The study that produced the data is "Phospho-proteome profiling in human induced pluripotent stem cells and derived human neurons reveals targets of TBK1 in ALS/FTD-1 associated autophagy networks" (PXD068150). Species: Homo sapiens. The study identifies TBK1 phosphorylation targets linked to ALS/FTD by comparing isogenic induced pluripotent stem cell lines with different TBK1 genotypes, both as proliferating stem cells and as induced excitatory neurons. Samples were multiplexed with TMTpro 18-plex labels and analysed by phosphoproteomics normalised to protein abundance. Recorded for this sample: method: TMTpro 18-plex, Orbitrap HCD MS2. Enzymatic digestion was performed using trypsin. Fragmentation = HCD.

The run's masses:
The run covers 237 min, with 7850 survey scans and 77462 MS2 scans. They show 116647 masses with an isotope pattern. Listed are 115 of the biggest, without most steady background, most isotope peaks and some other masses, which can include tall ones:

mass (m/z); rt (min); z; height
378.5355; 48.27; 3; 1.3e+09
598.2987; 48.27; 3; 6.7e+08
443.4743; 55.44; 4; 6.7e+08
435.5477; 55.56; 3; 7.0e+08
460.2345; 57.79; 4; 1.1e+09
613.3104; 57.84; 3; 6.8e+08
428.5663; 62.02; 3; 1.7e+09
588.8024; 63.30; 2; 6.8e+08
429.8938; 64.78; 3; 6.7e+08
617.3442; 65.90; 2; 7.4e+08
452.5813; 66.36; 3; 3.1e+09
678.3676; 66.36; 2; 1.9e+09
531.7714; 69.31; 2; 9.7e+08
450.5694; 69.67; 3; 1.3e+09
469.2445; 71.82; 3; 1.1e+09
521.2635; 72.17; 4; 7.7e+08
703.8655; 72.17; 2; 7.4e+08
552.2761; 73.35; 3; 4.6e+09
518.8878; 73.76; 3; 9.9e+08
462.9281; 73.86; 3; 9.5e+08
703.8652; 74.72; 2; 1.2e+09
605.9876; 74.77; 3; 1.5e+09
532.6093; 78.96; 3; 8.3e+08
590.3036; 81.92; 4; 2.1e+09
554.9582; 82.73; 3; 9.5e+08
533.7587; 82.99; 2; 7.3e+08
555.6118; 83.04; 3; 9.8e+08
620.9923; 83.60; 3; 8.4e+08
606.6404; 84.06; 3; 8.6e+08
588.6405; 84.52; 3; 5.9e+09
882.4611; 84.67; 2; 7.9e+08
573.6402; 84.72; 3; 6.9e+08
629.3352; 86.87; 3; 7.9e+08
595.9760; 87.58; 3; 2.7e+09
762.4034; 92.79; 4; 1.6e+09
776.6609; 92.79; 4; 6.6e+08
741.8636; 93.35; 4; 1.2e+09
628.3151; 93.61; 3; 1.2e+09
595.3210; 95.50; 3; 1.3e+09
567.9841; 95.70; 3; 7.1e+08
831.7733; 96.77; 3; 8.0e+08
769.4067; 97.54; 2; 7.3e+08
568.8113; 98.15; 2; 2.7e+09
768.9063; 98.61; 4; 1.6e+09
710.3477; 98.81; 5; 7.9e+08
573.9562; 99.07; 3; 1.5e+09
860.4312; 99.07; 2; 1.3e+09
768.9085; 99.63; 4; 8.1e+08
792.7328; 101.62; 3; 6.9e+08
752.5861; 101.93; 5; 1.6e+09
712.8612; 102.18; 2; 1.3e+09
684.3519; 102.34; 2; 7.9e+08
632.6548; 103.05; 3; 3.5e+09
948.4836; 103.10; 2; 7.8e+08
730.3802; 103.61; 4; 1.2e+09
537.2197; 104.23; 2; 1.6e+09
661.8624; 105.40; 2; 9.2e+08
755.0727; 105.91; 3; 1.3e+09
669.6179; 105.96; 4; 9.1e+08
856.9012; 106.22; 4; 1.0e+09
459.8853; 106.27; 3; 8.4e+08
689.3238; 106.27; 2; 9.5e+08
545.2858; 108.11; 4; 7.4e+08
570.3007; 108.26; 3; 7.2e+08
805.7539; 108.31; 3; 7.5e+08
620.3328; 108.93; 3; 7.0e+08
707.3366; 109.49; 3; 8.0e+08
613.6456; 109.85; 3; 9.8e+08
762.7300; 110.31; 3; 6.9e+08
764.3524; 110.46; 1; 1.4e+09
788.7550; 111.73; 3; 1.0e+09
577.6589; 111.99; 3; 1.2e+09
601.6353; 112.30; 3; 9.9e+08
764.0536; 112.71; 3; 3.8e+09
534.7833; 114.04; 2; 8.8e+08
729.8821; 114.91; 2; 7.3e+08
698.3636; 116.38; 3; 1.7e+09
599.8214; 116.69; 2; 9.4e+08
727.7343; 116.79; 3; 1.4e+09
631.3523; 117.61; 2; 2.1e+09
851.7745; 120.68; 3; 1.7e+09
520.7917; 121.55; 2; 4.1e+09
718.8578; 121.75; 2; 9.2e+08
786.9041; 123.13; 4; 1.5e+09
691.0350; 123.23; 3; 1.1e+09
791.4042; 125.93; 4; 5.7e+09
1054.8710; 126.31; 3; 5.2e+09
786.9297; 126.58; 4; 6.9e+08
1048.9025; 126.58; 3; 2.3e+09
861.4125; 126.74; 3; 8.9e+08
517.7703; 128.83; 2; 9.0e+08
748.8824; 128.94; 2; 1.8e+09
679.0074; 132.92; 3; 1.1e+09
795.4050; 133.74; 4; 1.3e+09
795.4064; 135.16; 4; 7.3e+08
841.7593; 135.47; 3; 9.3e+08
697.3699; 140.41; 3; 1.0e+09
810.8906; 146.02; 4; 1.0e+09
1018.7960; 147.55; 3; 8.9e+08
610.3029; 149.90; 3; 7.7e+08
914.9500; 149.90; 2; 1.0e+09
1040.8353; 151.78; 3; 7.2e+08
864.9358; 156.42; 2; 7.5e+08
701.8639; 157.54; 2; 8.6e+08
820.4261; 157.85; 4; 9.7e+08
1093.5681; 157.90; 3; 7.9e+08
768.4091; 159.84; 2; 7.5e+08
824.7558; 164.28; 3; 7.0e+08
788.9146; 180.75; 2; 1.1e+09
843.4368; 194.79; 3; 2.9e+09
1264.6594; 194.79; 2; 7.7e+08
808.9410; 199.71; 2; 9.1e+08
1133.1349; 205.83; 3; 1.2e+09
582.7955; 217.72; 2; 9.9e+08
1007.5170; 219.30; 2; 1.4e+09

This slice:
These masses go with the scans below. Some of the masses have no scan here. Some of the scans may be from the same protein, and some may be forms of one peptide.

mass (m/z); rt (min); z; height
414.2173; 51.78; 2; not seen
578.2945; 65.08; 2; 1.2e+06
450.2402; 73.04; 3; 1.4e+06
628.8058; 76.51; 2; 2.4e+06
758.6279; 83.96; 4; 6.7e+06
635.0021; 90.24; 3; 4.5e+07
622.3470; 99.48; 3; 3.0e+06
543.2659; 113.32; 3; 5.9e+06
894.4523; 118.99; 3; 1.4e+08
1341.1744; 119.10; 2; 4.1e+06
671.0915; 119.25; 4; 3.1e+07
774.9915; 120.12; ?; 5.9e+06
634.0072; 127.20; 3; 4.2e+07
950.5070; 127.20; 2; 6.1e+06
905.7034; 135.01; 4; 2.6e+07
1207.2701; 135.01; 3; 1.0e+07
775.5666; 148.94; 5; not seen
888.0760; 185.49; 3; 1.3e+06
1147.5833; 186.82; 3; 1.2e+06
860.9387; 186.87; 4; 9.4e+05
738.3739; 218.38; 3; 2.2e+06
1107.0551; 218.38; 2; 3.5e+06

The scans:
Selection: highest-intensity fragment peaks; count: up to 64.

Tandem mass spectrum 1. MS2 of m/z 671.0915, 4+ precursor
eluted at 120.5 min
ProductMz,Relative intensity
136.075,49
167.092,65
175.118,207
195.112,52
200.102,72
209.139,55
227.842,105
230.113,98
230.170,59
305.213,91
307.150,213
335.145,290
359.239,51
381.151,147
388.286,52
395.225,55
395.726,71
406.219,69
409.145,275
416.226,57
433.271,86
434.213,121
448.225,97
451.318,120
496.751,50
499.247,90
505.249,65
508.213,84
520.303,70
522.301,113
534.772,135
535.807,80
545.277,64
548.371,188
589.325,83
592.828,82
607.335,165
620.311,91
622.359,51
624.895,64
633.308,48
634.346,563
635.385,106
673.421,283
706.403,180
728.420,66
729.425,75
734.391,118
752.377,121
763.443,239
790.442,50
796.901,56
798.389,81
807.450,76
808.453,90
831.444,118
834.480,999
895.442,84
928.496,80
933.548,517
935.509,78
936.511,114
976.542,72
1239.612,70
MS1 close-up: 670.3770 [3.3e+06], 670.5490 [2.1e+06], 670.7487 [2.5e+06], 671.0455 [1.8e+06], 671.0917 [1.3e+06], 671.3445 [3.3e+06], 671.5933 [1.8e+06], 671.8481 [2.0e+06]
Peak identities:
y1	175.12
y7	798.39
y8	895.44
y8 2+	448.23
y9 2+	496.75
y10 2+	545.28
b6 2+	534.77
b12 2+	796.90
y7-CH4SO	734.39
y8-CH4SO	831.44
y8-CH4SO 2+	416.23
y9-CH4SO	928.50
b11-H2O 2+	752.38
whole tag	305.21
Peptide candidates:
1) [TMTpro]-TRS[Phospho]EPLPPSATAPPPPGPM[Oxidation]QPR: 65%
2) [TMTpro]-T[Phospho]RSEPLPPSATAPPPPGPM[Oxidation]QPR: 15%
3) [TMTpro]-TRSEPLPPS[Phospho]ATAPPPPGPM[Oxidation]QPR: 5%
The fragments leave the site open.
Protein: Histone deacetylase 7 (HDAC7, Q8WUI4)

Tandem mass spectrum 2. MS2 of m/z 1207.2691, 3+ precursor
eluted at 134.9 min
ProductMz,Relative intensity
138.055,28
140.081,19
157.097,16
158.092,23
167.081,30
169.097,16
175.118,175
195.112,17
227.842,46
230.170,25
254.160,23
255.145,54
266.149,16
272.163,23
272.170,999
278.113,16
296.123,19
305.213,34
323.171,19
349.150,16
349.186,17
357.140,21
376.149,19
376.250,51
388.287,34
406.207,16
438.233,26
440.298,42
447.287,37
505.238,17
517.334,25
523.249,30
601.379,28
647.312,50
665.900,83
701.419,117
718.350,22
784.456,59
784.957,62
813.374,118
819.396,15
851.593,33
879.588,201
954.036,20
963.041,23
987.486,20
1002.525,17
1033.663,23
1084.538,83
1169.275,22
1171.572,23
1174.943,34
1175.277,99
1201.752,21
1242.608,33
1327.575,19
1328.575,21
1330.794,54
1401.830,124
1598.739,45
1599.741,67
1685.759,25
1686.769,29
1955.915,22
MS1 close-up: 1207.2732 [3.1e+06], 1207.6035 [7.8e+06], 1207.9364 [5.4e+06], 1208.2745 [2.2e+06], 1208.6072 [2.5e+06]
Peak identities:
y1	175.12
y2	272.17
y5	647.31
y6	718.35
y7	819.40
y9	987.49
y10	1084.54
y11	1171.57
y12	1242.61
y16	1598.74
y17	1685.76
b1	376.25
b2	447.29
b3	879.59
b3 2+	440.30
b5	1033.66
b5 2+	517.33
b7	1201.75
b7 2+	601.38
b8	1330.79
b8 2+	665.90
b9	1401.83
b9 2+	701.42
y1-NH3	158.09
y2-H2O	254.16
y2-NH3	255.15
b11-H3PO4 2+	784.46
b15-H2O 2+	1002.53
a3	851.59
int PA	169.10
int PP	195.11
int PPA	266.15
int PGPA	323.17
int PSGD	357.14
int PYD	376.15
int PPATA	438.23
int PGPAEA	523.25
whole tag	305.21
b11-H3PO4 2+ isotope	784.96
y16 isotope	1599.74
y17 isotope	1686.77
Peptide candidates:
1) [TMTpro]-AAK[TMTpro]PGPAEAPS[Phospho]PTASPSGDASPPATAPYDPR: 95%
Protein: Zinc finger CCCH domain-containing protein 4 (ZC3H4, Q9UPT8)

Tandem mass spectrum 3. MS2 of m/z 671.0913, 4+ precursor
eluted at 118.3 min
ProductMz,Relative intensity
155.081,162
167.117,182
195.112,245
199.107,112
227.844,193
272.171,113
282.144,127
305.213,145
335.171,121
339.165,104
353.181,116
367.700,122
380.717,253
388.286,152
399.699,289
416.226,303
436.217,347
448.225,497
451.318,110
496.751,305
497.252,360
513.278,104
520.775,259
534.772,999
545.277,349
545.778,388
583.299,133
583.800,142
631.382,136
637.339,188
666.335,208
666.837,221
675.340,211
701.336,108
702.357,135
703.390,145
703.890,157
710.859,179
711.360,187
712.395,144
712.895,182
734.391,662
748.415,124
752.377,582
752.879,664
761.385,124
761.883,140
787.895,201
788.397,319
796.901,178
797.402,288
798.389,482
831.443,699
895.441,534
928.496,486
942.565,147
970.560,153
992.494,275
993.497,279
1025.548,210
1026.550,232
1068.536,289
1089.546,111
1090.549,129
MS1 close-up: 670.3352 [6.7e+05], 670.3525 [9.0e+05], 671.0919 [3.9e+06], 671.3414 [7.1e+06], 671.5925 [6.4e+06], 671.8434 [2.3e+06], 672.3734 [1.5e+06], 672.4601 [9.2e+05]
Peak identities:
y2	272.17
y6	701.34
y7	798.39
y7 2+	399.70
y8	895.44
y8 2+	448.23
y9	992.49
y9 2+	496.75
y10	1089.55
y10 2+	545.28
y13 2+	666.84
b6	1068.54
b6 2+	534.77
b7 2+	583.30
b9 2+	675.34
b10 2+	710.86
b11 2+	761.39
b12 2+	796.90
y6-CH4SO	637.34
y7-CH4SO	734.39
y7-CH4SO 2+	367.70
y8-CH4SO	831.44
y8-CH4SO 2+	416.23
y9-CH4SO	928.50
y10-CH4SO	1025.55
y10-CH4SO 2+	513.28
b3-H3PO4	631.38
b4-H3PO4 2+	380.72
b6-H3PO4	970.56
b9-H2O 2+	666.34
b11-H3PO4 2+	712.40
b11-H2O 2+	752.38
b12-H2O 2+	787.90
int PG	155.08
int PP-CO	167.12
int PP	195.11
int PPS	282.14
int PPSA	353.18
whole tag	305.21
y9 2+ isotope	497.25
y10 2+ isotope	545.78
b7 2+ isotope	583.80
b10 2+ isotope	711.36
b11-H3PO4 2+ isotope	712.90
b11-H2O 2+ isotope	752.88
b11 2+ isotope	761.88
b12-H2O 2+ isotope	788.40
b12 2+ isotope	797.40
y9 isotope	993.50
y10-CH4SO isotope	1026.55
y10 isotope	1090.55
Peptide candidates:
1) [TMTpro]-TRS[Phospho]EPLPPSATAPPPPGPM[Oxidation]QPR: 60%
2) [TMTpro]-T[Phospho]RSEPLPPSATAPPPPGPM[Oxidation]QPR: 35%
The fragments leave the site open.
Protein: Histone deacetylase 7 (HDAC7, Q8WUI4)

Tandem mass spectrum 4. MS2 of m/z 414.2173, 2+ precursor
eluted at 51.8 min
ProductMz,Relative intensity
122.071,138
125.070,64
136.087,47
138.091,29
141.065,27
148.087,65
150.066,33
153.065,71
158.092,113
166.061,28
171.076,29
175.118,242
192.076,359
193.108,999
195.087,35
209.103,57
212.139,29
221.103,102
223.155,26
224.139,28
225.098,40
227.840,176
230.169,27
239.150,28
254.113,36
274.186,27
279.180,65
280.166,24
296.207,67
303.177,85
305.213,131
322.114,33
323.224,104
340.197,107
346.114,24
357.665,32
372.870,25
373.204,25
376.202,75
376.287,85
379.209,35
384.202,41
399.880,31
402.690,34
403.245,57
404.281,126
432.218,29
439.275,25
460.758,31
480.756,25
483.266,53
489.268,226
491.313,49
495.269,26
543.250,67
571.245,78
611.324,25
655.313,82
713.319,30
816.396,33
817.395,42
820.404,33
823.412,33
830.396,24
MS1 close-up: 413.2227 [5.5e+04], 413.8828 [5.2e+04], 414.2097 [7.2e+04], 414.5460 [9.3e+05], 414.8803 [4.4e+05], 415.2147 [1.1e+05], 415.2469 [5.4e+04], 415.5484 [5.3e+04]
Peak identities: no ion series assigned
Peptide candidates: unknown

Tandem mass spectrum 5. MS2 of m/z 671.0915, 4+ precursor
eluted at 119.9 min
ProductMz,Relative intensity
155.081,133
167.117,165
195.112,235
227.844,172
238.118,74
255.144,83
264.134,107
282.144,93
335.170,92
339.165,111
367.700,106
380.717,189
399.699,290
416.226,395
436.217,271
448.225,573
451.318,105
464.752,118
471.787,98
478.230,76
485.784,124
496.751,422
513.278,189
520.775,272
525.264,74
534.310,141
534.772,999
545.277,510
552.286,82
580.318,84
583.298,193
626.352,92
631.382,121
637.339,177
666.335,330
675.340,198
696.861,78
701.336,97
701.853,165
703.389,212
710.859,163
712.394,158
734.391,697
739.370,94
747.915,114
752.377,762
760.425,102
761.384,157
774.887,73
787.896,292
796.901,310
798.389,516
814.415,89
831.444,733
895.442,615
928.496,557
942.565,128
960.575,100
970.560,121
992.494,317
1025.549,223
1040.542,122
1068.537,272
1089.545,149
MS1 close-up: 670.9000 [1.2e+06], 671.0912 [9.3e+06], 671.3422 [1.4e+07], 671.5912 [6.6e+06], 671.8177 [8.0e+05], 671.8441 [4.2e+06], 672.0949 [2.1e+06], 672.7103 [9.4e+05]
Peak identities:
y6	701.34
y7	798.39
y7 2+	399.70
y8	895.44
y8 2+	448.23
y9	992.49
y9 2+	496.75
y10	1089.55
y10 2+	545.28
b5 2+	478.23
b6	1068.54
b6 2+	534.77
b7 2+	583.30
b9 2+	675.34
b10 2+	710.86
b11 2+	761.38
b12 2+	796.90
y2-NH3	255.14
y5-CH4SO	580.32
y6-CH4SO	637.34
y7-CH4SO	734.39
y7-CH4SO 2+	367.70
y8-CH4SO	831.44
y8-CH4SO 2+	416.23
y9-CH4SO	928.50
y9-CH4SO 2+	464.75
y10-CH4SO	1025.55
y10-CH4SO 2+	513.28
b3-H3PO4	631.38
b4-H3PO4	760.43
b4-H3PO4 2+	380.72
b6-H3PO4	970.56
b6-H3PO4 2+	485.78
b7-H3PO4 2+	534.31
b9-H3PO4 2+	626.35
b9-H2O 2+	666.34
b10-H2O 2+	701.85
b11-H3PO4 2+	712.39
b11-H2O 2+	752.38
b12-H3PO4 2+	747.92
b12-H2O 2+	787.90
a6	1040.54
int PG	155.08
int PP-CO	167.12
int PP	195.11
int PPS-H2O	264.13
int PPS	282.14
int PPSATA	525.26
Peptide candidates:
1) [TMTpro]-TRS[Phospho]EPLPPSATAPPPPGPM[Oxidation]QPR: 60%
2) [TMTpro]-T[Phospho]RSEPLPPSATAPPPPGPM[Oxidation]QPR: 35%
The fragments leave the site open.
Protein: Histone deacetylase 7 (HDAC7, Q8WUI4)

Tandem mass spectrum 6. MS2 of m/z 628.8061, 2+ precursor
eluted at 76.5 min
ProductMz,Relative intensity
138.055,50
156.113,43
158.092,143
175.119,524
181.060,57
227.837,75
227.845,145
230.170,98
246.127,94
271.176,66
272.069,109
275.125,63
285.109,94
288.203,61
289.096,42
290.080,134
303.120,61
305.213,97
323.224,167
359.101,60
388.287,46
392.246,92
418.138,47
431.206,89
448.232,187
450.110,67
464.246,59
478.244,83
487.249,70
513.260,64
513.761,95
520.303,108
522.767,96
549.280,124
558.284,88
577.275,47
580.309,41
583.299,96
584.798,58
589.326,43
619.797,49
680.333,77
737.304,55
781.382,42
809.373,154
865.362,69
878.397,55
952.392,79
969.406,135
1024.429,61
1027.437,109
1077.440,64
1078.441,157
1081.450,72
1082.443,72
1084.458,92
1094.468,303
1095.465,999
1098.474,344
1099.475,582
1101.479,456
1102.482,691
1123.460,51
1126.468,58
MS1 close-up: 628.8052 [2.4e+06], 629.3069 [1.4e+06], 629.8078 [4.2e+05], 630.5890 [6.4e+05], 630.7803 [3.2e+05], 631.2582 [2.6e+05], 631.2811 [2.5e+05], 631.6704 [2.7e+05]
Peak identities:
y1	175.12
y2	288.20
y3	448.23
y4	577.28
y5	737.30
y6	865.36
b1	392.25
b2	520.30
b3	680.33
b4	809.37
b5	969.41
y1-NH3	158.09
y2-NH3	271.18
y3-NH3	431.21
a4	781.38
precursor-H2O 2+	619.80
int QC[Carbamidomethyl]E	418.14
int C[Carbamidomethyl]EC[Carbamidomethyl]	450.11
whole tag	305.21
Peptide candidates:
1) [TMTpro]-SQC[Carbamidomethyl]EC[Carbamidomethyl]LR: 99%
Protein: Histone deacetylase 7 (HDAC7, Q8WUI4)

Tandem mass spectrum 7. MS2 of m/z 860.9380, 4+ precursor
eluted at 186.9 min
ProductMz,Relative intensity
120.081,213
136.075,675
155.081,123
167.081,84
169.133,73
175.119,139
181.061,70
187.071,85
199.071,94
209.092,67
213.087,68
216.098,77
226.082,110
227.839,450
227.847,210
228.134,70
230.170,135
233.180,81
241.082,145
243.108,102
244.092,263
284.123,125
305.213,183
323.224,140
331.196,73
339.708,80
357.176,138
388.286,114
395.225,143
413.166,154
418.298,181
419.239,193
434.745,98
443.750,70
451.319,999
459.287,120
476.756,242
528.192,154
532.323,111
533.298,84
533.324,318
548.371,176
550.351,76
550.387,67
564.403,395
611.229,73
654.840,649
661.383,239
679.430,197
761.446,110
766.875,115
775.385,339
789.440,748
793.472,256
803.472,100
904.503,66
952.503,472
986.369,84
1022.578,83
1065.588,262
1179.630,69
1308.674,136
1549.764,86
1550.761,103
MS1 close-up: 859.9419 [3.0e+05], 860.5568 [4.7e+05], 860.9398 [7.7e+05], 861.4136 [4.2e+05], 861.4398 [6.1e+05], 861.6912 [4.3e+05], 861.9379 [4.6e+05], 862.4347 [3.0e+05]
Peak identities:
y1	451.32
y2	564.40
y3	679.43
y4	793.47
y6	1022.58
y11	1549.76
y11 2+	775.39
b1	418.30
b2	533.32
b3	661.38
b4	789.44
b5	952.50
b6	1065.59
b7	1179.63
b8	1308.67
y5-NH3	904.50
y11-NH3 2+	766.88
a4	761.45
int PG	155.08
int GE	187.07
int DQ-CO	216.10
int LN	228.13
int QN	243.11
int DQ	244.09
int EPG	284.12
int LNE	357.18
int EPGE	413.17
int PGEED	528.19
imm Y	136.08
whole tag	305.21
y11 isotope	1550.76
Peptide candidates:
1) [TMTpro]-IDQQYLNEIVGGQEPGEEDTQNDLK[TMTpro]: 99%
Protein: Pre-mRNA-splicing factor 18 (PRPF18, Q99633)

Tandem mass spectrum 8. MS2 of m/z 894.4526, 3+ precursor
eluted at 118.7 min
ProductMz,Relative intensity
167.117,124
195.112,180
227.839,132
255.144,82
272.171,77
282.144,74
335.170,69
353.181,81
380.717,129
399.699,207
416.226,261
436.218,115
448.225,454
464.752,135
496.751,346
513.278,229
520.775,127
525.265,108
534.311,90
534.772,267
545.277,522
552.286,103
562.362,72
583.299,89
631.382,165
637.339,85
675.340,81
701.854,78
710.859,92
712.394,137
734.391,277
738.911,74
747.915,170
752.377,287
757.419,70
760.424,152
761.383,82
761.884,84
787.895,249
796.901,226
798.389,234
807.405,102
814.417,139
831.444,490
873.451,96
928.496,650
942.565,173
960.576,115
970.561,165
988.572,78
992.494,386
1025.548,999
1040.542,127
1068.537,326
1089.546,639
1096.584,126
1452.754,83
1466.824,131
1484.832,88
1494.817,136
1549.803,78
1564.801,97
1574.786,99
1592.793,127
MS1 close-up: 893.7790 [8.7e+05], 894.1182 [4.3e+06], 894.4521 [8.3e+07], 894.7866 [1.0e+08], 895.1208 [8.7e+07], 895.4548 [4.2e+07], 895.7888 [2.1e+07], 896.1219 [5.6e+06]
Peak identities:
y2	272.17
y7	798.39
y7 2+	399.70
y8 2+	448.23
y9	992.49
y9 2+	496.75
y10	1089.55
y10 2+	545.28
y16 2+	807.41
b2	562.36
b6	1068.54
b6 2+	534.77
b7 2+	583.30
b9 2+	675.34
b10 2+	710.86
b11 2+	761.38
b12	1592.79
b12 2+	796.90
y2-NH3	255.14
y6-CH4SO	637.34
y7-CH4SO	734.39
y8-CH4SO	831.44
y8-CH4SO 2+	416.23
y9-CH4SO	928.50
y9-CH4SO 2+	464.75
y10-CH4SO	1025.55
y10-CH4SO 2+	513.28
y11-CH4SO	1096.58
y15-CH4SO	1452.75
y16-CH4SO	1549.80
b3-H3PO4	631.38
b4-H3PO4	760.42
b4-H3PO4 2+	380.72
b6-H3PO4	970.56
b7-H3PO4 2+	534.31
b10-H2O 2+	701.85
b11-H3PO4 2+	712.39
b11-H2O 2+	752.38
b12-H3PO4	1494.82
b12-H2O	1574.79
b12-H3PO4 2+	747.92
b12-H2O 2+	787.90
a6	1040.54
a12	1564.80
int PP-CO	167.12
int PP	195.11
int PPS	282.14
int PPSA	353.18
int PPSATA	525.27
b11 2+ isotope	761.88
Peptide candidates:
1) [TMTpro]-TRS[Phospho]EPLPPSATAPPPPGPM[Oxidation]QPR: 98%
Protein: Histone deacetylase 7 (HDAC7, Q8WUI4)

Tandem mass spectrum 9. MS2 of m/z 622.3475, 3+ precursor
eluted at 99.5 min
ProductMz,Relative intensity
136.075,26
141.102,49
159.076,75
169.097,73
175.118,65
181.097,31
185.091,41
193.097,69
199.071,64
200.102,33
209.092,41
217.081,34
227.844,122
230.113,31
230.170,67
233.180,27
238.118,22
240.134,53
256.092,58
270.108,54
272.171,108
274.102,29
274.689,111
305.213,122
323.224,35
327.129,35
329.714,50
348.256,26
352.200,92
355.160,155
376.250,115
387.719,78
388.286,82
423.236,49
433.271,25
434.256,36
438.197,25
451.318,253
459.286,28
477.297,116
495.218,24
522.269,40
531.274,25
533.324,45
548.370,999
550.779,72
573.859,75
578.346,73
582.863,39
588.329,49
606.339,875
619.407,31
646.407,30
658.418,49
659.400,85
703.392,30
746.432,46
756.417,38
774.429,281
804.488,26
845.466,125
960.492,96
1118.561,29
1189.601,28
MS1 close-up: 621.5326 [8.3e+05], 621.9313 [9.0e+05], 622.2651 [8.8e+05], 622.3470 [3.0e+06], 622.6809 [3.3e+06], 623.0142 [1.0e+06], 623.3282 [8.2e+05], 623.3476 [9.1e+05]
Peak identities:
y1	451.32
y2	548.37
y2 2+	274.69
y5	804.49
b1	376.25
b2	477.30
b3	606.34
b4	703.39
b5	774.43
b6	845.47
b7	960.49
b9	1118.56
b10	1189.60
y3-H2O	658.42
y3-NH3	659.40
b2-H2O	459.29
b3-H2O	588.33
b5-H2O	756.42
a1	348.26
a3	578.35
a5	746.43
int PA-CO	141.10
int TG	159.08
int PA	169.10
int DT-H2O	199.07
int AQ	200.10
int DT	217.08
int TGA	230.11
int PAA	240.13
int DTG-H2O	256.09
int DTG	274.10
int PAAD	355.16
whole tag	305.21
Peptide candidates:
1) [TMTpro]-ATEPAADTGAQPK[TMTpro]: 99%
Protein: Zinc finger CCCH domain-containing protein 4 (ZC3H4, Q9UPT8)

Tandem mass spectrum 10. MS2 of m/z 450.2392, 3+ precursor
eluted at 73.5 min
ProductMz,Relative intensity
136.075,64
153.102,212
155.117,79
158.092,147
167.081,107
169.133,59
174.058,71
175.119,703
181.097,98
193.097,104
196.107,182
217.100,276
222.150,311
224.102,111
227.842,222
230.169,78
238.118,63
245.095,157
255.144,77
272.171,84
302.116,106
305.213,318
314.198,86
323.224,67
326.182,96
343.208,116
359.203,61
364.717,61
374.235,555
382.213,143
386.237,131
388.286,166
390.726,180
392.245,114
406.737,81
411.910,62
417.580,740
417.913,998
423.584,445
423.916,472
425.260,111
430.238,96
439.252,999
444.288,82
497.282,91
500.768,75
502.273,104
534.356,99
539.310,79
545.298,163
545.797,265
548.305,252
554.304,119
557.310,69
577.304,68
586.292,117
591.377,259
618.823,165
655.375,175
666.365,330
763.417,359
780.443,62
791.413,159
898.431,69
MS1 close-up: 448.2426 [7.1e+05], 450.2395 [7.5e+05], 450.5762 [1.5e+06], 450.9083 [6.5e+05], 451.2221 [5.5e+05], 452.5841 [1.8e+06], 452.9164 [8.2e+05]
Peak identities:
y1	175.12
y3	359.20
y4	430.24
y7	780.44
y7 2+	390.73
y8 2+	439.25
y1-NH3	158.09
y6-NH3	666.37
y7-NH3	763.42
y7-NH3 2+	382.21
precursor-H3PO4 3+	417.58
whole tag	305.21
precursor-H3PO4 3+ isotope	417.91
Peptide candidates:
1) [TMTpro]-S[Phospho]PPPRAPSR: 70%
Protein: Prickle planar cell polarity protein 3 (PRICKLE3, O43900), if the peptide is right

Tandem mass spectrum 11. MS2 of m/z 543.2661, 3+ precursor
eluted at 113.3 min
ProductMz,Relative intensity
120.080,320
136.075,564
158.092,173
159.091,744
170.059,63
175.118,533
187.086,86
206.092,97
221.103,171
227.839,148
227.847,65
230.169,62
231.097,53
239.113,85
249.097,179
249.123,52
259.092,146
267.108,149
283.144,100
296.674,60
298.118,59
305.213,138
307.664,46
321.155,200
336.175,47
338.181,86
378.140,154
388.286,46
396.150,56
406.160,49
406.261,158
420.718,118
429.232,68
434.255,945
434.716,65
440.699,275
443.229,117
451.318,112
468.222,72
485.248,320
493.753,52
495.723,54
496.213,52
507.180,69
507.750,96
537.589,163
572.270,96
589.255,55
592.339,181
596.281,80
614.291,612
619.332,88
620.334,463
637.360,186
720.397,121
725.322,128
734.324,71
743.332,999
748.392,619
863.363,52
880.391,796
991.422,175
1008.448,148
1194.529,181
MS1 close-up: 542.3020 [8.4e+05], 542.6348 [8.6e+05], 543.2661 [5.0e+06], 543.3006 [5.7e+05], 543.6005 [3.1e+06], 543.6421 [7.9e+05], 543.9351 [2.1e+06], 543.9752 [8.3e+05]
Peak identities:
y1	175.12
y2	338.18
y3	485.25
y4	614.29
y5	743.33
y6	880.39
y6 2+	440.70
y7	1008.45
y8	1194.53
b1	434.26
b2	620.33
b3	748.39
b4 2+	443.23
b5 2+	507.75
b6 2+	572.27
y1-NH3	158.09
y2-NH3	321.16
y3-NH3	468.22
y4-H2O	596.28
y5-H2O	725.32
y6-NH3	863.36
y7-NH3	991.42
y7-H2O 2+	495.72
y7-NH3 2+	496.21
y8-NH3 2+	589.26
b4-NH3 2+	434.72
a1	406.26
a2	592.34
a3	720.40
precursor-NH3 3+	537.59
int EE-CO	231.10
int HE-CO	239.11
int HE-H2O	249.10
int EE	259.09
int HE	267.11
int HEE-H2O	378.14
int HEE	396.15
int EEF	406.16
imm F	120.08
imm Y	136.08
imm W	159.09
whole tag	305.21
Peptide candidates:
1) [TMTpro]-EWQHEEFYR: 99%
Protein: Heat shock protein 75 kDa, mitochondrial (TRAP1, Q12931)

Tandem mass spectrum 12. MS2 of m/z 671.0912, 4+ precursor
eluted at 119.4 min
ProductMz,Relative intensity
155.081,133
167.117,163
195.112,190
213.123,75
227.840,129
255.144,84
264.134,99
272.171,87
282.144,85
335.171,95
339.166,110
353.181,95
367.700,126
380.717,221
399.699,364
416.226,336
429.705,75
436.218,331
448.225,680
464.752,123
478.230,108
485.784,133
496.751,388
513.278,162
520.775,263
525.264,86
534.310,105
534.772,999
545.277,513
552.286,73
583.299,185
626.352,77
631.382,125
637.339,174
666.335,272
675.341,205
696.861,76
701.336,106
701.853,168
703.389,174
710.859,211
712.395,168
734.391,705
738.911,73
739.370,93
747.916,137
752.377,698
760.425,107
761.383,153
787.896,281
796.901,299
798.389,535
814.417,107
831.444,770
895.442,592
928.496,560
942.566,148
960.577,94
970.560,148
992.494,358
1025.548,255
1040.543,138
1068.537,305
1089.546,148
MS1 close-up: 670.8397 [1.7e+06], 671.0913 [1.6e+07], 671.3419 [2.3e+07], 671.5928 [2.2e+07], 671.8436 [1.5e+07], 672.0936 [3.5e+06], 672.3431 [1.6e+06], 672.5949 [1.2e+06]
Same neutral mass as scan 8, in a different charge state. Recurring here: scan 8's y2, y7, y7 2+, y8 2+, y9, y9 2+, y10 and y10 2+.
Peak identities:
y2	272.17
y6	701.34
y7	798.39
y7 2+	399.70
y8	895.44
y8 2+	448.23
y9	992.49
y9 2+	496.75
y10	1089.55
y10 2+	545.28
b4 2+	429.71
b5 2+	478.23
b6	1068.54
b6 2+	534.77
b7 2+	583.30
b9 2+	675.34
b10 2+	710.86
b11 2+	761.38
b12 2+	796.90
y2-NH3	255.14
y6-CH4SO	637.34
y7-CH4SO	734.39
y7-CH4SO 2+	367.70
y8-CH4SO	831.44
y8-CH4SO 2+	416.23
y9-CH4SO	928.50
y9-CH4SO 2+	464.75
y10-CH4SO	1025.55
y10-CH4SO 2+	513.28
b3-H3PO4	631.38
b4-H3PO4	760.43
b4-H3PO4 2+	380.72
b6-H3PO4	970.56
b6-H3PO4 2+	485.78
b7-H3PO4 2+	534.31
b9-H3PO4 2+	626.35
b9-H2O 2+	666.34
b10-H2O 2+	701.85
b11-H3PO4 2+	712.40
b11-H2O 2+	752.38
b12-H3PO4 2+	747.92
b12-H2O 2+	787.90
a6	1040.54
int PG	155.08
int PP-CO	167.12
int PP	195.11
int PPS-H2O	264.13
int PPS	282.14
int PPSA	353.18
int PPSATA	525.26
Peptide candidates:
1) [TMTpro]-TRS[Phospho]EPLPPSATAPPPPGPM[Oxidation]QPR: 50%
2) [TMTpro]-T[Phospho]RSEPLPPSATAPPPPGPM[Oxidation]QPR: 45%
The fragments leave the site open.
Protein: Histone deacetylase 7 (HDAC7, Q8WUI4)

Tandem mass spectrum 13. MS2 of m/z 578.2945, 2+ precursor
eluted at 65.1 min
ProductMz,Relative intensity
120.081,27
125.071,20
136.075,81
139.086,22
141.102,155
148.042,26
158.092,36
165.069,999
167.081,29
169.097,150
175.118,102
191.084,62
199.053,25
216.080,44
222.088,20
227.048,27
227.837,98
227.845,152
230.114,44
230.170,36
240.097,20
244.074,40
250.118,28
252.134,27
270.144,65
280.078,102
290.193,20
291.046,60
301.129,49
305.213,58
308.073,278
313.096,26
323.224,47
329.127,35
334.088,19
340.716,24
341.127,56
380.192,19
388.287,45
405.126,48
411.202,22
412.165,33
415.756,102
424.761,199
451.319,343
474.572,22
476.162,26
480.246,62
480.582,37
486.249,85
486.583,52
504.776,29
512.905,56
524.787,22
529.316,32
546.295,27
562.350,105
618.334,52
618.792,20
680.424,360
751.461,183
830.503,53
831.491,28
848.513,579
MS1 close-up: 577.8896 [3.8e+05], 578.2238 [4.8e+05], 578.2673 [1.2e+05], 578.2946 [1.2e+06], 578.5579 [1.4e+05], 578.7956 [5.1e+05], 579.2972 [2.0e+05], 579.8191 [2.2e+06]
Peak identities:
y1	451.32
y3	680.42
y4	751.46
y5	848.51
y5 2+	424.76
y6 2+	504.78
b2	308.07
b3	405.13
b4	476.16
y2-NH3	562.35
y5-H2O	830.50
y5-NH3	831.49
y5-H2O 2+	415.76
b2-CH4SO	244.07
b3-CH4SO	341.13
b4-CH4SO	412.17
a2	280.08
precursor-CH4SO 2+	546.30
int PA-CO	141.10
int PA	169.10
int TQ	230.11
int PAT-H2O	252.13
int PAT	270.14
int C[Carbamidomethyl]PA	329.13
whole tag	305.21
Peptide candidates:
1) M[Oxidation]C[Carbamidomethyl]PATQK[TMTpro]: 99%
Protein: Pinin (PNN, Q9H307)

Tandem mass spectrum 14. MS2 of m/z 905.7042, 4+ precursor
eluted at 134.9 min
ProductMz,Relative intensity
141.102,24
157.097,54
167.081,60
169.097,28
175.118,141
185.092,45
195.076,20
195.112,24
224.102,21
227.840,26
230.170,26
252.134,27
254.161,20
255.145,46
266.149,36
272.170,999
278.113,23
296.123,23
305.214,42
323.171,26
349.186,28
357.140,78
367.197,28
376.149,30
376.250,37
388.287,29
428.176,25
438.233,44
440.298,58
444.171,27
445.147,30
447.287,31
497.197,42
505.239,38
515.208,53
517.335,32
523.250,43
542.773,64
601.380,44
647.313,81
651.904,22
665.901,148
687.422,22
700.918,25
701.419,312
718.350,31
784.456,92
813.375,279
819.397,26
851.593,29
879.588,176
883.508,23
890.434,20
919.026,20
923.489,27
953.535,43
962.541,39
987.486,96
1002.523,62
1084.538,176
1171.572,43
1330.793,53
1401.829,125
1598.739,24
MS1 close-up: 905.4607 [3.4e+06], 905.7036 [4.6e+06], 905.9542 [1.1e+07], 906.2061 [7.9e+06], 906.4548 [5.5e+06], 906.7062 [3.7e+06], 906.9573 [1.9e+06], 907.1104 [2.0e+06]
The same neutral mass as scan 2, in a different charge state and at about the same time. Recurring here: that scan's y2, y5, y6, y7, y9, y10, y11 and y16.
Peak identities:
y1	175.12
y2	272.17
y5	647.31
y6	718.35
y7	819.40
y8	890.43
y9	987.49
y10	1084.54
y10 2+	542.77
y11	1171.57
y16	1598.74
b1	376.25
b2	447.29
b3	879.59
b3 2+	440.30
b5 2+	517.34
b7 2+	601.38
b8	1330.79
b8 2+	665.90
b9	1401.83
b9 2+	701.42
y2-H2O	254.16
y2-NH3	255.15
b11-H3PO4 2+	784.46
b13-H3PO4 2+	883.51
b13-H2O 2+	923.49
b14-H3PO4 2+	919.03
b15-H3PO4 2+	962.54
b15-H2O 2+	1002.52
a3	851.59
int PA-CO	141.10
int SP-CO	157.10
int SP-H2O	167.08
int PA	169.10
int SP	185.09
int PP	195.11
int PGP	252.13
int PPA	266.15
int PGPA	323.17
int PSGD	357.14
int PPAT	367.20
int PYD	376.15
int PSGDA	428.18
int PPATA	438.23
int PSGDAS	515.21
int PGPAEA	523.25
whole tag	305.21
Peptide candidates:
1) [TMTpro]-AAK[TMTpro]PGPAEAPS[Phospho]PTASPSGDASPPATAPYDPR: 98%
Protein: Zinc finger CCCH domain-containing protein 4 (ZC3H4, Q9UPT8)

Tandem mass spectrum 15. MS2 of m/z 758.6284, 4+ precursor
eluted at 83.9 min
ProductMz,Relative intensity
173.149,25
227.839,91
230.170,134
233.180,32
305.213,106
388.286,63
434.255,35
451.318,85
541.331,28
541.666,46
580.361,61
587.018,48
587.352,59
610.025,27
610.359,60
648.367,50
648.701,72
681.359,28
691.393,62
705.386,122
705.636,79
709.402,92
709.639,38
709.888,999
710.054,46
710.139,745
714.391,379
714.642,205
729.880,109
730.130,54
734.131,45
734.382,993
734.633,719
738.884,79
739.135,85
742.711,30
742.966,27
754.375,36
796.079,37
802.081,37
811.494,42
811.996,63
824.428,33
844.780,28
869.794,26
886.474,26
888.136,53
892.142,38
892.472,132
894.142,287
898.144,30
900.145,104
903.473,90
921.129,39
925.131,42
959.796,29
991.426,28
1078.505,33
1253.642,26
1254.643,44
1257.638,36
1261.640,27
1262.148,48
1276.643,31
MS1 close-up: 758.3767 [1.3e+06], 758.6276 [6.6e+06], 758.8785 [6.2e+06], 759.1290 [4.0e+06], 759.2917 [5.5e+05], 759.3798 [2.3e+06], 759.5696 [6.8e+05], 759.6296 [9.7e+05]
Peak identities:
y1	451.32
y2	580.36
y3	709.40
y4	824.43
y5	991.43
b1	434.26
b5 2+	742.97
b6 2+	811.49
b6 3+	541.33
b7 3+	587.02
y3-H2O	691.39
precursor-H3PO4 4+	734.13
precursor-NH3 4+	754.38
whole tag	305.21
b6 3+ isotope	541.67
b7 3+ isotope	587.35
b6 2+ isotope	812.00
Peptide candidates:
1) [TMTpro]-EK[TMTpro]GEK[TMTpro]HHS[Phospho]DS[Phospho]DEEK[TMTpro]: 90%
Protein: Zinc finger CCCH domain-containing protein 4 (ZC3H4, Q9UPT8)

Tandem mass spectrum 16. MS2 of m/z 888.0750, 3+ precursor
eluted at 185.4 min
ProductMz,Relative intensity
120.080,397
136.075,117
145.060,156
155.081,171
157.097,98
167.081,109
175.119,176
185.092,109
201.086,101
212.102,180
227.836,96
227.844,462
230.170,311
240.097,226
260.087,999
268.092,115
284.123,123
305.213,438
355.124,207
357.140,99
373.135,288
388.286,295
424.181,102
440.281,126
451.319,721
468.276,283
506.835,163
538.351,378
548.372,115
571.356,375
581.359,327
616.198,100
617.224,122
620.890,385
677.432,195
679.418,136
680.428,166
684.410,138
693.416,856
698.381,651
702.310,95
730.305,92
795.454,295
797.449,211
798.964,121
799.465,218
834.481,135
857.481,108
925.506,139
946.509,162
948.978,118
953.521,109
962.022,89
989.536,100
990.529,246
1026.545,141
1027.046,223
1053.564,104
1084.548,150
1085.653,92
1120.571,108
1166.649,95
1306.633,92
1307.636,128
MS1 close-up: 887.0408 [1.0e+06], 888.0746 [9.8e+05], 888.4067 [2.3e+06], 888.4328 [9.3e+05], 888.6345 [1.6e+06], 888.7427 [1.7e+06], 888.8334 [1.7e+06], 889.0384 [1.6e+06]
Peak identities:
y1	451.32
y2	538.35
y3	698.38
y4	797.45
y5	925.51
y6	1053.56
y7	1166.65
b2	201.09
b4	373.14
b3-H2O	240.10
b4-H2O	355.12
int SGD	260.09
int PGE	284.12
int PGEGM[Oxidation]E	617.22
imm F	120.08
whole tag	305.21
Peptide candidates:
1) [Acetyl]-ASGDFC[Carbamidomethyl]SPGEGM[Oxidation]EILQQVC[Carbamidomethyl]SK[TMTpro]: 90%
Protein: HAUS augmin-like complex subunit 4 (HAUS4, Q9H6D7)

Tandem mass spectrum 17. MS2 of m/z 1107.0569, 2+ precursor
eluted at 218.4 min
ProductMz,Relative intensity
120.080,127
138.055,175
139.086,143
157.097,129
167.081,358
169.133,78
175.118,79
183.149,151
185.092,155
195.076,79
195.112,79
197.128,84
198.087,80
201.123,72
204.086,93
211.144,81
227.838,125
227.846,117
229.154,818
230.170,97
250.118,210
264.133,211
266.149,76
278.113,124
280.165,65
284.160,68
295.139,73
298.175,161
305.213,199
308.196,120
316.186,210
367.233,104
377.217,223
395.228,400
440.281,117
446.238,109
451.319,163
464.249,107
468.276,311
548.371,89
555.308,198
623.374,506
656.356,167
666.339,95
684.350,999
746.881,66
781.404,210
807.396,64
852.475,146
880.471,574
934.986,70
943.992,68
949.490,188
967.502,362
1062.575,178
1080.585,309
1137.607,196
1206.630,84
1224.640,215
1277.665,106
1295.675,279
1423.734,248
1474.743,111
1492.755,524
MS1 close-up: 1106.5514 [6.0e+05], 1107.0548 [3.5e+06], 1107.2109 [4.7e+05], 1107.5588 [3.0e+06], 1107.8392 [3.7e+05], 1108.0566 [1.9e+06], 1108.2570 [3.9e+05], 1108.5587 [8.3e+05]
Peak identities:
y2	229.15
y3	316.19
y6	623.37
b1	468.28
b2	555.31
b3	684.35
b4	781.40
b5	880.47
b6	967.50
b7	1080.59
b8	1137.61
b9	1224.64
b10	1295.68
b11	1423.73
y2-H2O	211.14
y3-H2O	298.18
b3-H2O	666.34
b6-H2O	949.49
b7-H2O	1062.58
b9-H2O	1206.63
b10-H2O	1277.67
b12-H3PO4	1492.76
a1	440.28
a3	656.36
a5	852.48
int SP-CO	157.10
int SP-H2O	167.08
int PV-CO	169.13
int SP	185.09
int PP	195.11
int PV	197.13
int SL	201.12
int PVS-H2O	266.15
int PVS	284.16
int PPL	308.20
int PPLS	395.23
whole tag	305.21
Peptide candidates:
1) [TMTpro]-YSEPVSLGSAQS[Phospho]PPLSPL: 99%
Protein: FH2 domain-containing protein 1 (FHDC1, Q9C0D6)

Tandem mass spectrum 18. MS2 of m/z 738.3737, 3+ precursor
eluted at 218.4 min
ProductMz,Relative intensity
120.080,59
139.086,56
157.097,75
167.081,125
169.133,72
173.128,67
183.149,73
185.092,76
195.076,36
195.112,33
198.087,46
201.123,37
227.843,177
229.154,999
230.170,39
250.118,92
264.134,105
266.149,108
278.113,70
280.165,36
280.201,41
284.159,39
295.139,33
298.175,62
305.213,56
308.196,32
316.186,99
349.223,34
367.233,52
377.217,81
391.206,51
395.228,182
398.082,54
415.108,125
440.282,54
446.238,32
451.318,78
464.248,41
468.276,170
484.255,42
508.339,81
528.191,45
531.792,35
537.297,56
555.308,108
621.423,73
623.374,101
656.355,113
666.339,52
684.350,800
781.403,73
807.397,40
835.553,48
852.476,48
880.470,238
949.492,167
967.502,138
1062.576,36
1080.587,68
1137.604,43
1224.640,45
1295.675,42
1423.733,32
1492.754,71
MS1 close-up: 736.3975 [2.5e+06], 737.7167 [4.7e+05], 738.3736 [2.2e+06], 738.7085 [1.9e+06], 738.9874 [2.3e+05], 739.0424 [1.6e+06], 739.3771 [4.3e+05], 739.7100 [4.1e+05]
Same neutral mass as scan 17, in a different charge state and at about the same time. Recurring here: that scan's b7, b8, b9, b10, b11, y2, y3 and y6.
Peak identities:
y2	229.15
y3	316.19
y6	623.37
b1	468.28
b2	555.31
b3	684.35
b4	781.40
b5	880.47
b6	967.50
b7	1080.59
b8	1137.60
b9	1224.64
b10	1295.68
b11	1423.73
y3-H2O	298.18
b2-H2O	537.30
b3-H2O	666.34
b6-H2O	949.49
b7-H2O	1062.58
b12-H3PO4	1492.75
a1	440.28
a3	656.36
a5	852.48
int SP-CO	157.10
int SP-H2O	167.08
int SL-CO	173.13
int SP	185.09
int PP	195.11
int SL	201.12
int PVS-H2O	266.15
int PVS	284.16
int PPL	308.20
int PPLS	395.23
whole tag	305.21
Peptide candidates:
1) [TMTpro]-YSEPVSLGSAQS[Phospho]PPLSPL: 99%
Protein: FH2 domain-containing protein 1 (FHDC1, Q9C0D6)

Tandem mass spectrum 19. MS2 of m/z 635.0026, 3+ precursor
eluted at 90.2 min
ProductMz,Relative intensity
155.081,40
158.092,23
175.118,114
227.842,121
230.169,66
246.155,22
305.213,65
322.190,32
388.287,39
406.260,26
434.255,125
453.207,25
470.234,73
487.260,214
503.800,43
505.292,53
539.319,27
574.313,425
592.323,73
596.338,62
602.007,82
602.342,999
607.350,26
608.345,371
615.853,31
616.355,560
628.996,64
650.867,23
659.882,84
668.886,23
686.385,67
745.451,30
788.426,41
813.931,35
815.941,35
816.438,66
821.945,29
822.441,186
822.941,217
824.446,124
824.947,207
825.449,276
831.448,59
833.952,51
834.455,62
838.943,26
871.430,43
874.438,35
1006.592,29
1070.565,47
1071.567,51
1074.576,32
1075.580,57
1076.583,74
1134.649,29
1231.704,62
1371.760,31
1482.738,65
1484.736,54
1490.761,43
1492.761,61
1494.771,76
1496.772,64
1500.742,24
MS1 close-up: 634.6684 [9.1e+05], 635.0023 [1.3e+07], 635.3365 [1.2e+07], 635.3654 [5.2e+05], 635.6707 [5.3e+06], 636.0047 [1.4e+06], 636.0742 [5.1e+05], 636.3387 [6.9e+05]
Peak identities:
y1	175.12
y2	246.16
y5	487.26
y7	1006.59
y7 2+	503.80
y8 2+	539.32
y9	1134.65
y10	1231.70
y10 2+	616.36
b1	434.26
b2	505.29
y1-NH3	158.09
y5-NH3	470.23
y10-H2O 2+	607.35
y11-H3PO4 2+	650.87
y12-H3PO4	1371.76
y12-H3PO4 2+	686.39
b3-H3PO4	574.31
b8-H3PO4 2+	659.88
b9-NH3	1496.77
a1	406.26
precursor-H3PO4 3+	602.34
precursor-H2O 3+	629.00
int PG	155.08
int PGASK[TMTpro]	745.45
whole tag	305.21
Peptide candidates:
1) [TMTpro]-EAS[Phospho]PGASK[TMTpro]PGSAR: 99%
Protein: FH2 domain-containing protein 1 (FHDC1, Q9C0D6)

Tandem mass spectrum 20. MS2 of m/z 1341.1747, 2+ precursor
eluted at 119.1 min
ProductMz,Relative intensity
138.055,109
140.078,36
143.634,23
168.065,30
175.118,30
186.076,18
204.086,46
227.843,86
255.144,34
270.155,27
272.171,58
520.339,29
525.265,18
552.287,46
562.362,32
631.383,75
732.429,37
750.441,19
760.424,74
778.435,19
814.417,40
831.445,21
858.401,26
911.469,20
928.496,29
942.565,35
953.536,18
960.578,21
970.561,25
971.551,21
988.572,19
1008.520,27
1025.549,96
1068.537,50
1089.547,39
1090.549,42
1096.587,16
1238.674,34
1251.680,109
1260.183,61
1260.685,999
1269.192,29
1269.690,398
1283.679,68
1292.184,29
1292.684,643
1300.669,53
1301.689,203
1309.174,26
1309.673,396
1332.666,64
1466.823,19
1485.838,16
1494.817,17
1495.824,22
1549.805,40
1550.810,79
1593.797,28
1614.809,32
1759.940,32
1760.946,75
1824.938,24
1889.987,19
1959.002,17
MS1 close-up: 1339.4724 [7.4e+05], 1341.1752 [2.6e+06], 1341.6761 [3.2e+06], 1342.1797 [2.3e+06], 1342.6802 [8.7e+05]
Same neutral mass as scan 8, at another charge and at about the same time. A modification may sit on another residue here, which would move the fragments between the two sites. Shared peaks include scan 8's b2, y2 and y10.
Peak identities:
y1	175.12
y2	272.17
y10	1089.55
y13	1332.67
b2	562.36
b4	778.44
b6	988.57
y2-NH3	255.14
y8-CH4SO	831.45
y9-CH4SO	928.50
y10-CH4SO	1025.55
y11-CH4SO	1096.59
b3-H2O	631.38
b4-H2O	760.42
b6-H2O	970.56
b6-NH3	971.55
b12-H3PO4	1494.82
a4	750.44
a6	960.58
precursor-H3PO4 2+	1292.18
precursor-CH4SO 2+	1309.17
y10 isotope	1090.55
b12-H3PO4 isotope	1495.82
Peptide candidates:
1) [TMTpro]-TRSEPLPPS[Phospho]ATAPPPPGPM[Oxidation]QPR: 50%
2) [TMTpro]-TRS[Phospho]EPLPPSATAPPPPGPM[Oxidation]QPR: 35%
The fragments leave the site open.
Protein: Histone deacetylase 7 (HDAC7, Q8WUI4)

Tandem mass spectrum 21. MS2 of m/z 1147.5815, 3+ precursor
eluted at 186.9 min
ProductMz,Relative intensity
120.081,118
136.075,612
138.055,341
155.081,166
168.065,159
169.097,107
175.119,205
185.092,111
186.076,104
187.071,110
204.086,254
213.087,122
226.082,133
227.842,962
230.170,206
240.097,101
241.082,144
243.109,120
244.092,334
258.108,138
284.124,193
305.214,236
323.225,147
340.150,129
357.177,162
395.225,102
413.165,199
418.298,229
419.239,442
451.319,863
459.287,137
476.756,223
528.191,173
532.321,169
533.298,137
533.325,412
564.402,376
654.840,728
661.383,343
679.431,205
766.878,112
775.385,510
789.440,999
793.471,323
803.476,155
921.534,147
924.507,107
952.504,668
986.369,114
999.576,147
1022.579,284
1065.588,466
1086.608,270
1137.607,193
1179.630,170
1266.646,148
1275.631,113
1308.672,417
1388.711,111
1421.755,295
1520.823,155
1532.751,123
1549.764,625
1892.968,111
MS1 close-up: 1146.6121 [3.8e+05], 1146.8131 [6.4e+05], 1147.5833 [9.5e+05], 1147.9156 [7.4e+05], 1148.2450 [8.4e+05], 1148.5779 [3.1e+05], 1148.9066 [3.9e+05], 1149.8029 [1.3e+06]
Same neutral mass as scan 7, at another charge and at about the same time. The peaks in common include scan 7's b8, y1, y2, y3, y4, y6, y11 and y11 2+.
Peak identities:
y1	451.32
y2	564.40
y3	679.43
y4	793.47
y5	921.53
y6	1022.58
y7	1137.61
y8	1266.65
y11	1549.76
y11 2+	775.39
b1	418.30
b2	533.33
b3	661.38
b4	789.44
b5	952.50
b6	1065.59
b7	1179.63
b8	1308.67
b9	1421.76
b10	1520.82
y11-NH3 2+	766.88
a5	924.51
int PG	155.08
int GE	187.07
int QE-H2O	240.10
int QN	243.11
int DQ	244.09
int QE	258.11
int EPG	284.12
int LNE	357.18
int EPGE	413.17
int PGEED	528.19
imm Y	136.08
whole tag	305.21
Peptide candidates:
1) [TMTpro]-IDQQYLNEIVGGQEPGEEDTQNDLK[TMTpro]: 99%
Protein: Pre-mRNA-splicing factor 18 (PRPF18, Q99633)

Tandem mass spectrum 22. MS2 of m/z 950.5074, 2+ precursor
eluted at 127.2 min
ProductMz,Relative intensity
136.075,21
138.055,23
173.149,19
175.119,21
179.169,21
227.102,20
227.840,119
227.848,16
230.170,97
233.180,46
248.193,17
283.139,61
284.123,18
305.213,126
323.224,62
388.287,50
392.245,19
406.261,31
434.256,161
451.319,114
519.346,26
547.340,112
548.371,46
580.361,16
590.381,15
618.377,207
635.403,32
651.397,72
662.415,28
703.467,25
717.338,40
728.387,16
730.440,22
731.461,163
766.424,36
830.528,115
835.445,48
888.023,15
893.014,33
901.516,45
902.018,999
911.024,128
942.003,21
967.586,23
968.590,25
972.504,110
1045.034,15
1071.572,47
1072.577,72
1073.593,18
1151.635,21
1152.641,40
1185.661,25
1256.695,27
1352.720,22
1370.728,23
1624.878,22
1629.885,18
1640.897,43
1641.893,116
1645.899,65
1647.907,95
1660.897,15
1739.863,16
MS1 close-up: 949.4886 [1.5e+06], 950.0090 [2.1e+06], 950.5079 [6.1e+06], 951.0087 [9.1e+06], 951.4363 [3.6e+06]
Peak identities:
y1	451.32
y2	580.36
y3	651.40
y4	766.42
b1	434.26
b2	547.34
b3	618.38
b4	731.46
b5	830.53
b6	967.59
y5-H3PO4	835.45
y6-H3PO4	972.50
y7-H3PO4	1071.57
b8-H3PO4	1151.64
a1	406.26
a2	519.35
a3	590.38
a4	703.47
precursor-H3PO4 2+	901.52
whole tag	305.21
b6 isotope	968.59
Peptide candidates:
1) [TMTpro]-EIAIVHS[Phospho]DAEK[TMTpro]: 99%
Protein: Pinin (PNN, Q9H307)

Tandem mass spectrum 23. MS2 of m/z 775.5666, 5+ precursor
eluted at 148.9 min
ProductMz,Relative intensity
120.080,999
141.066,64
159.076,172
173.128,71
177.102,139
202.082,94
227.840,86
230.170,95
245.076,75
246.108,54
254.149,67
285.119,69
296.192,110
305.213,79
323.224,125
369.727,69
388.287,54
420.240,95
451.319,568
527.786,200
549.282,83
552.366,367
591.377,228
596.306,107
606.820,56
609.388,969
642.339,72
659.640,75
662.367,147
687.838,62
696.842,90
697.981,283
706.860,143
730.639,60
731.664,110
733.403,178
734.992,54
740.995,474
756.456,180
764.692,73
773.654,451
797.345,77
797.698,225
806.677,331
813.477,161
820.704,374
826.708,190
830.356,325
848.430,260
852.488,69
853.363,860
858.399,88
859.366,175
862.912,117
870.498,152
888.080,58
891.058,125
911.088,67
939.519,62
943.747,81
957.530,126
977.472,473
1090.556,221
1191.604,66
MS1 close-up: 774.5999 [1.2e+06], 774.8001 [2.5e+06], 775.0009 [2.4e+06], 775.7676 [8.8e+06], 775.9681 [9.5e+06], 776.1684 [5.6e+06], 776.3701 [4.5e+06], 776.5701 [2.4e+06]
Peak identities:
y1	451.32
b2	549.28
b5	848.43
b6	977.47
whole tag	305.21
Peptide candidates:
1) [TMTpro]-EDGELEEGELEDDGAEETQDTSGGPERSRK[TMTpro] at M+1: 60%
Protein: Zinc finger CCCH domain-containing protein 4 (ZC3H4, Q9UPT8), if the peptide is right

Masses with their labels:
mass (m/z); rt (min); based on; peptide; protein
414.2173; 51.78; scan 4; not assigned; -
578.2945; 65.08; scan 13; M[Oxidation]C[Carbamidomethyl]PATQK[TMTpro]; PNN
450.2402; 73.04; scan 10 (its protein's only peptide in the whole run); [TMTpro]-S[Phospho]PPPRAPSR (uncertain); PRICKLE3, if the peptide is right (rests on one peptide)
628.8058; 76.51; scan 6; [TMTpro]-SQC[Carbamidomethyl]EC[Carbamidomethyl]LR; HDAC7
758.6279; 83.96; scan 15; [TMTpro]-EK[TMTpro]GEK[TMTpro]HHS[Phospho]DS[Phospho]DEEK[TMTpro]; ZC3H4
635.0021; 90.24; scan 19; [TMTpro]-EAS[Phospho]PGASK[TMTpro]PGSAR; FHDC1
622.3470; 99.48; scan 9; [TMTpro]-ATEPAADTGAQPK[TMTpro]; ZC3H4
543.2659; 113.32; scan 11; [TMTpro]-EWQHEEFYR; TRAP1
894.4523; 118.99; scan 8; [TMTpro]-TRS[Phospho]EPLPPSATAPPPPGPM[Oxidation]QPR; HDAC7
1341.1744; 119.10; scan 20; [TMTpro]-TRSEPLPPS[Phospho]ATAPPPPGPM[Oxidation]QPR (site uncertain); HDAC7
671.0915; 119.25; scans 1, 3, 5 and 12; [TMTpro]-TRS[Phospho]EPLPPSATAPPPPGPM[Oxidation]QPR (site uncertain); HDAC7
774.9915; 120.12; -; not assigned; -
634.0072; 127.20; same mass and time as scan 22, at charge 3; [TMTpro]-EIAIVHS[Phospho]DAEK[TMTpro]; PNN
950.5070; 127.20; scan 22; [TMTpro]-EIAIVHS[Phospho]DAEK[TMTpro]; PNN
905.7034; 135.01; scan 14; [TMTpro]-AAK[TMTpro]PGPAEAPS[Phospho]PTASPSGDASPPATAPYDPR; ZC3H4
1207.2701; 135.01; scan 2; [TMTpro]-AAK[TMTpro]PGPAEAPS[Phospho]PTASPSGDASPPATAPYDPR; ZC3H4
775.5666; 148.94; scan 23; [TMTpro]-EDGELEEGELEDDGAEETQDTSGGPERSRK[TMTpro] at M+1 (uncertain); ZC3H4, if the peptide is right
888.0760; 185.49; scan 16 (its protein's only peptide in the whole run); [Acetyl]-ASGDFC[Carbamidomethyl]SPGEGM[Oxidation]EILQQVC[Carbamidomethyl]SK[TMTpro]; HAUS4 (rests on one peptide)
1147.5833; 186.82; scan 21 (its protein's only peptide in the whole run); [TMTpro]-IDQQYLNEIVGGQEPGEEDTQNDLK[TMTpro]; PRPF18 (rests on one peptide)
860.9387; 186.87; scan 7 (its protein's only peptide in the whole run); [TMTpro]-IDQQYLNEIVGGQEPGEEDTQNDLK[TMTpro]; PRPF18 (rests on one peptide)
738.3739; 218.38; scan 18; [TMTpro]-YSEPVSLGSAQS[Phospho]PPLSPL; FHDC1
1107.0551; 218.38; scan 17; [TMTpro]-YSEPVSLGSAQS[Phospho]PPLSPL; FHDC1

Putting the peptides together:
- Scans 1, 3, 5, 6, 8, 12 and 20: 2 peptides of Histone deacetylase 7 (HDAC7, Q8WUI4). These scans cover residues 356-377 and 562-568 of its 952 residues.
- Scans 2, 9, 14 and 15: 3 peptides of Zinc finger CCCH domain-containing protein 4 (ZC3H4, Q9UPT8). These scans cover residues 85-98, 1094-1124 and 1160-1172 of its 1303 residues. Scan 23 may belong here too.
- Scans 13 and 22: 2 peptides of Pinin (PNN, Q9H307). These scans cover residues 248-254 and 341-351 of its 717 residues.
- Scans 17, 18 and 19: 2 peptides of FH2 domain-containing protein 1 (FHDC1, Q9C0D6). These scans cover residues 649-666 and 869-881 of its 1143 residues.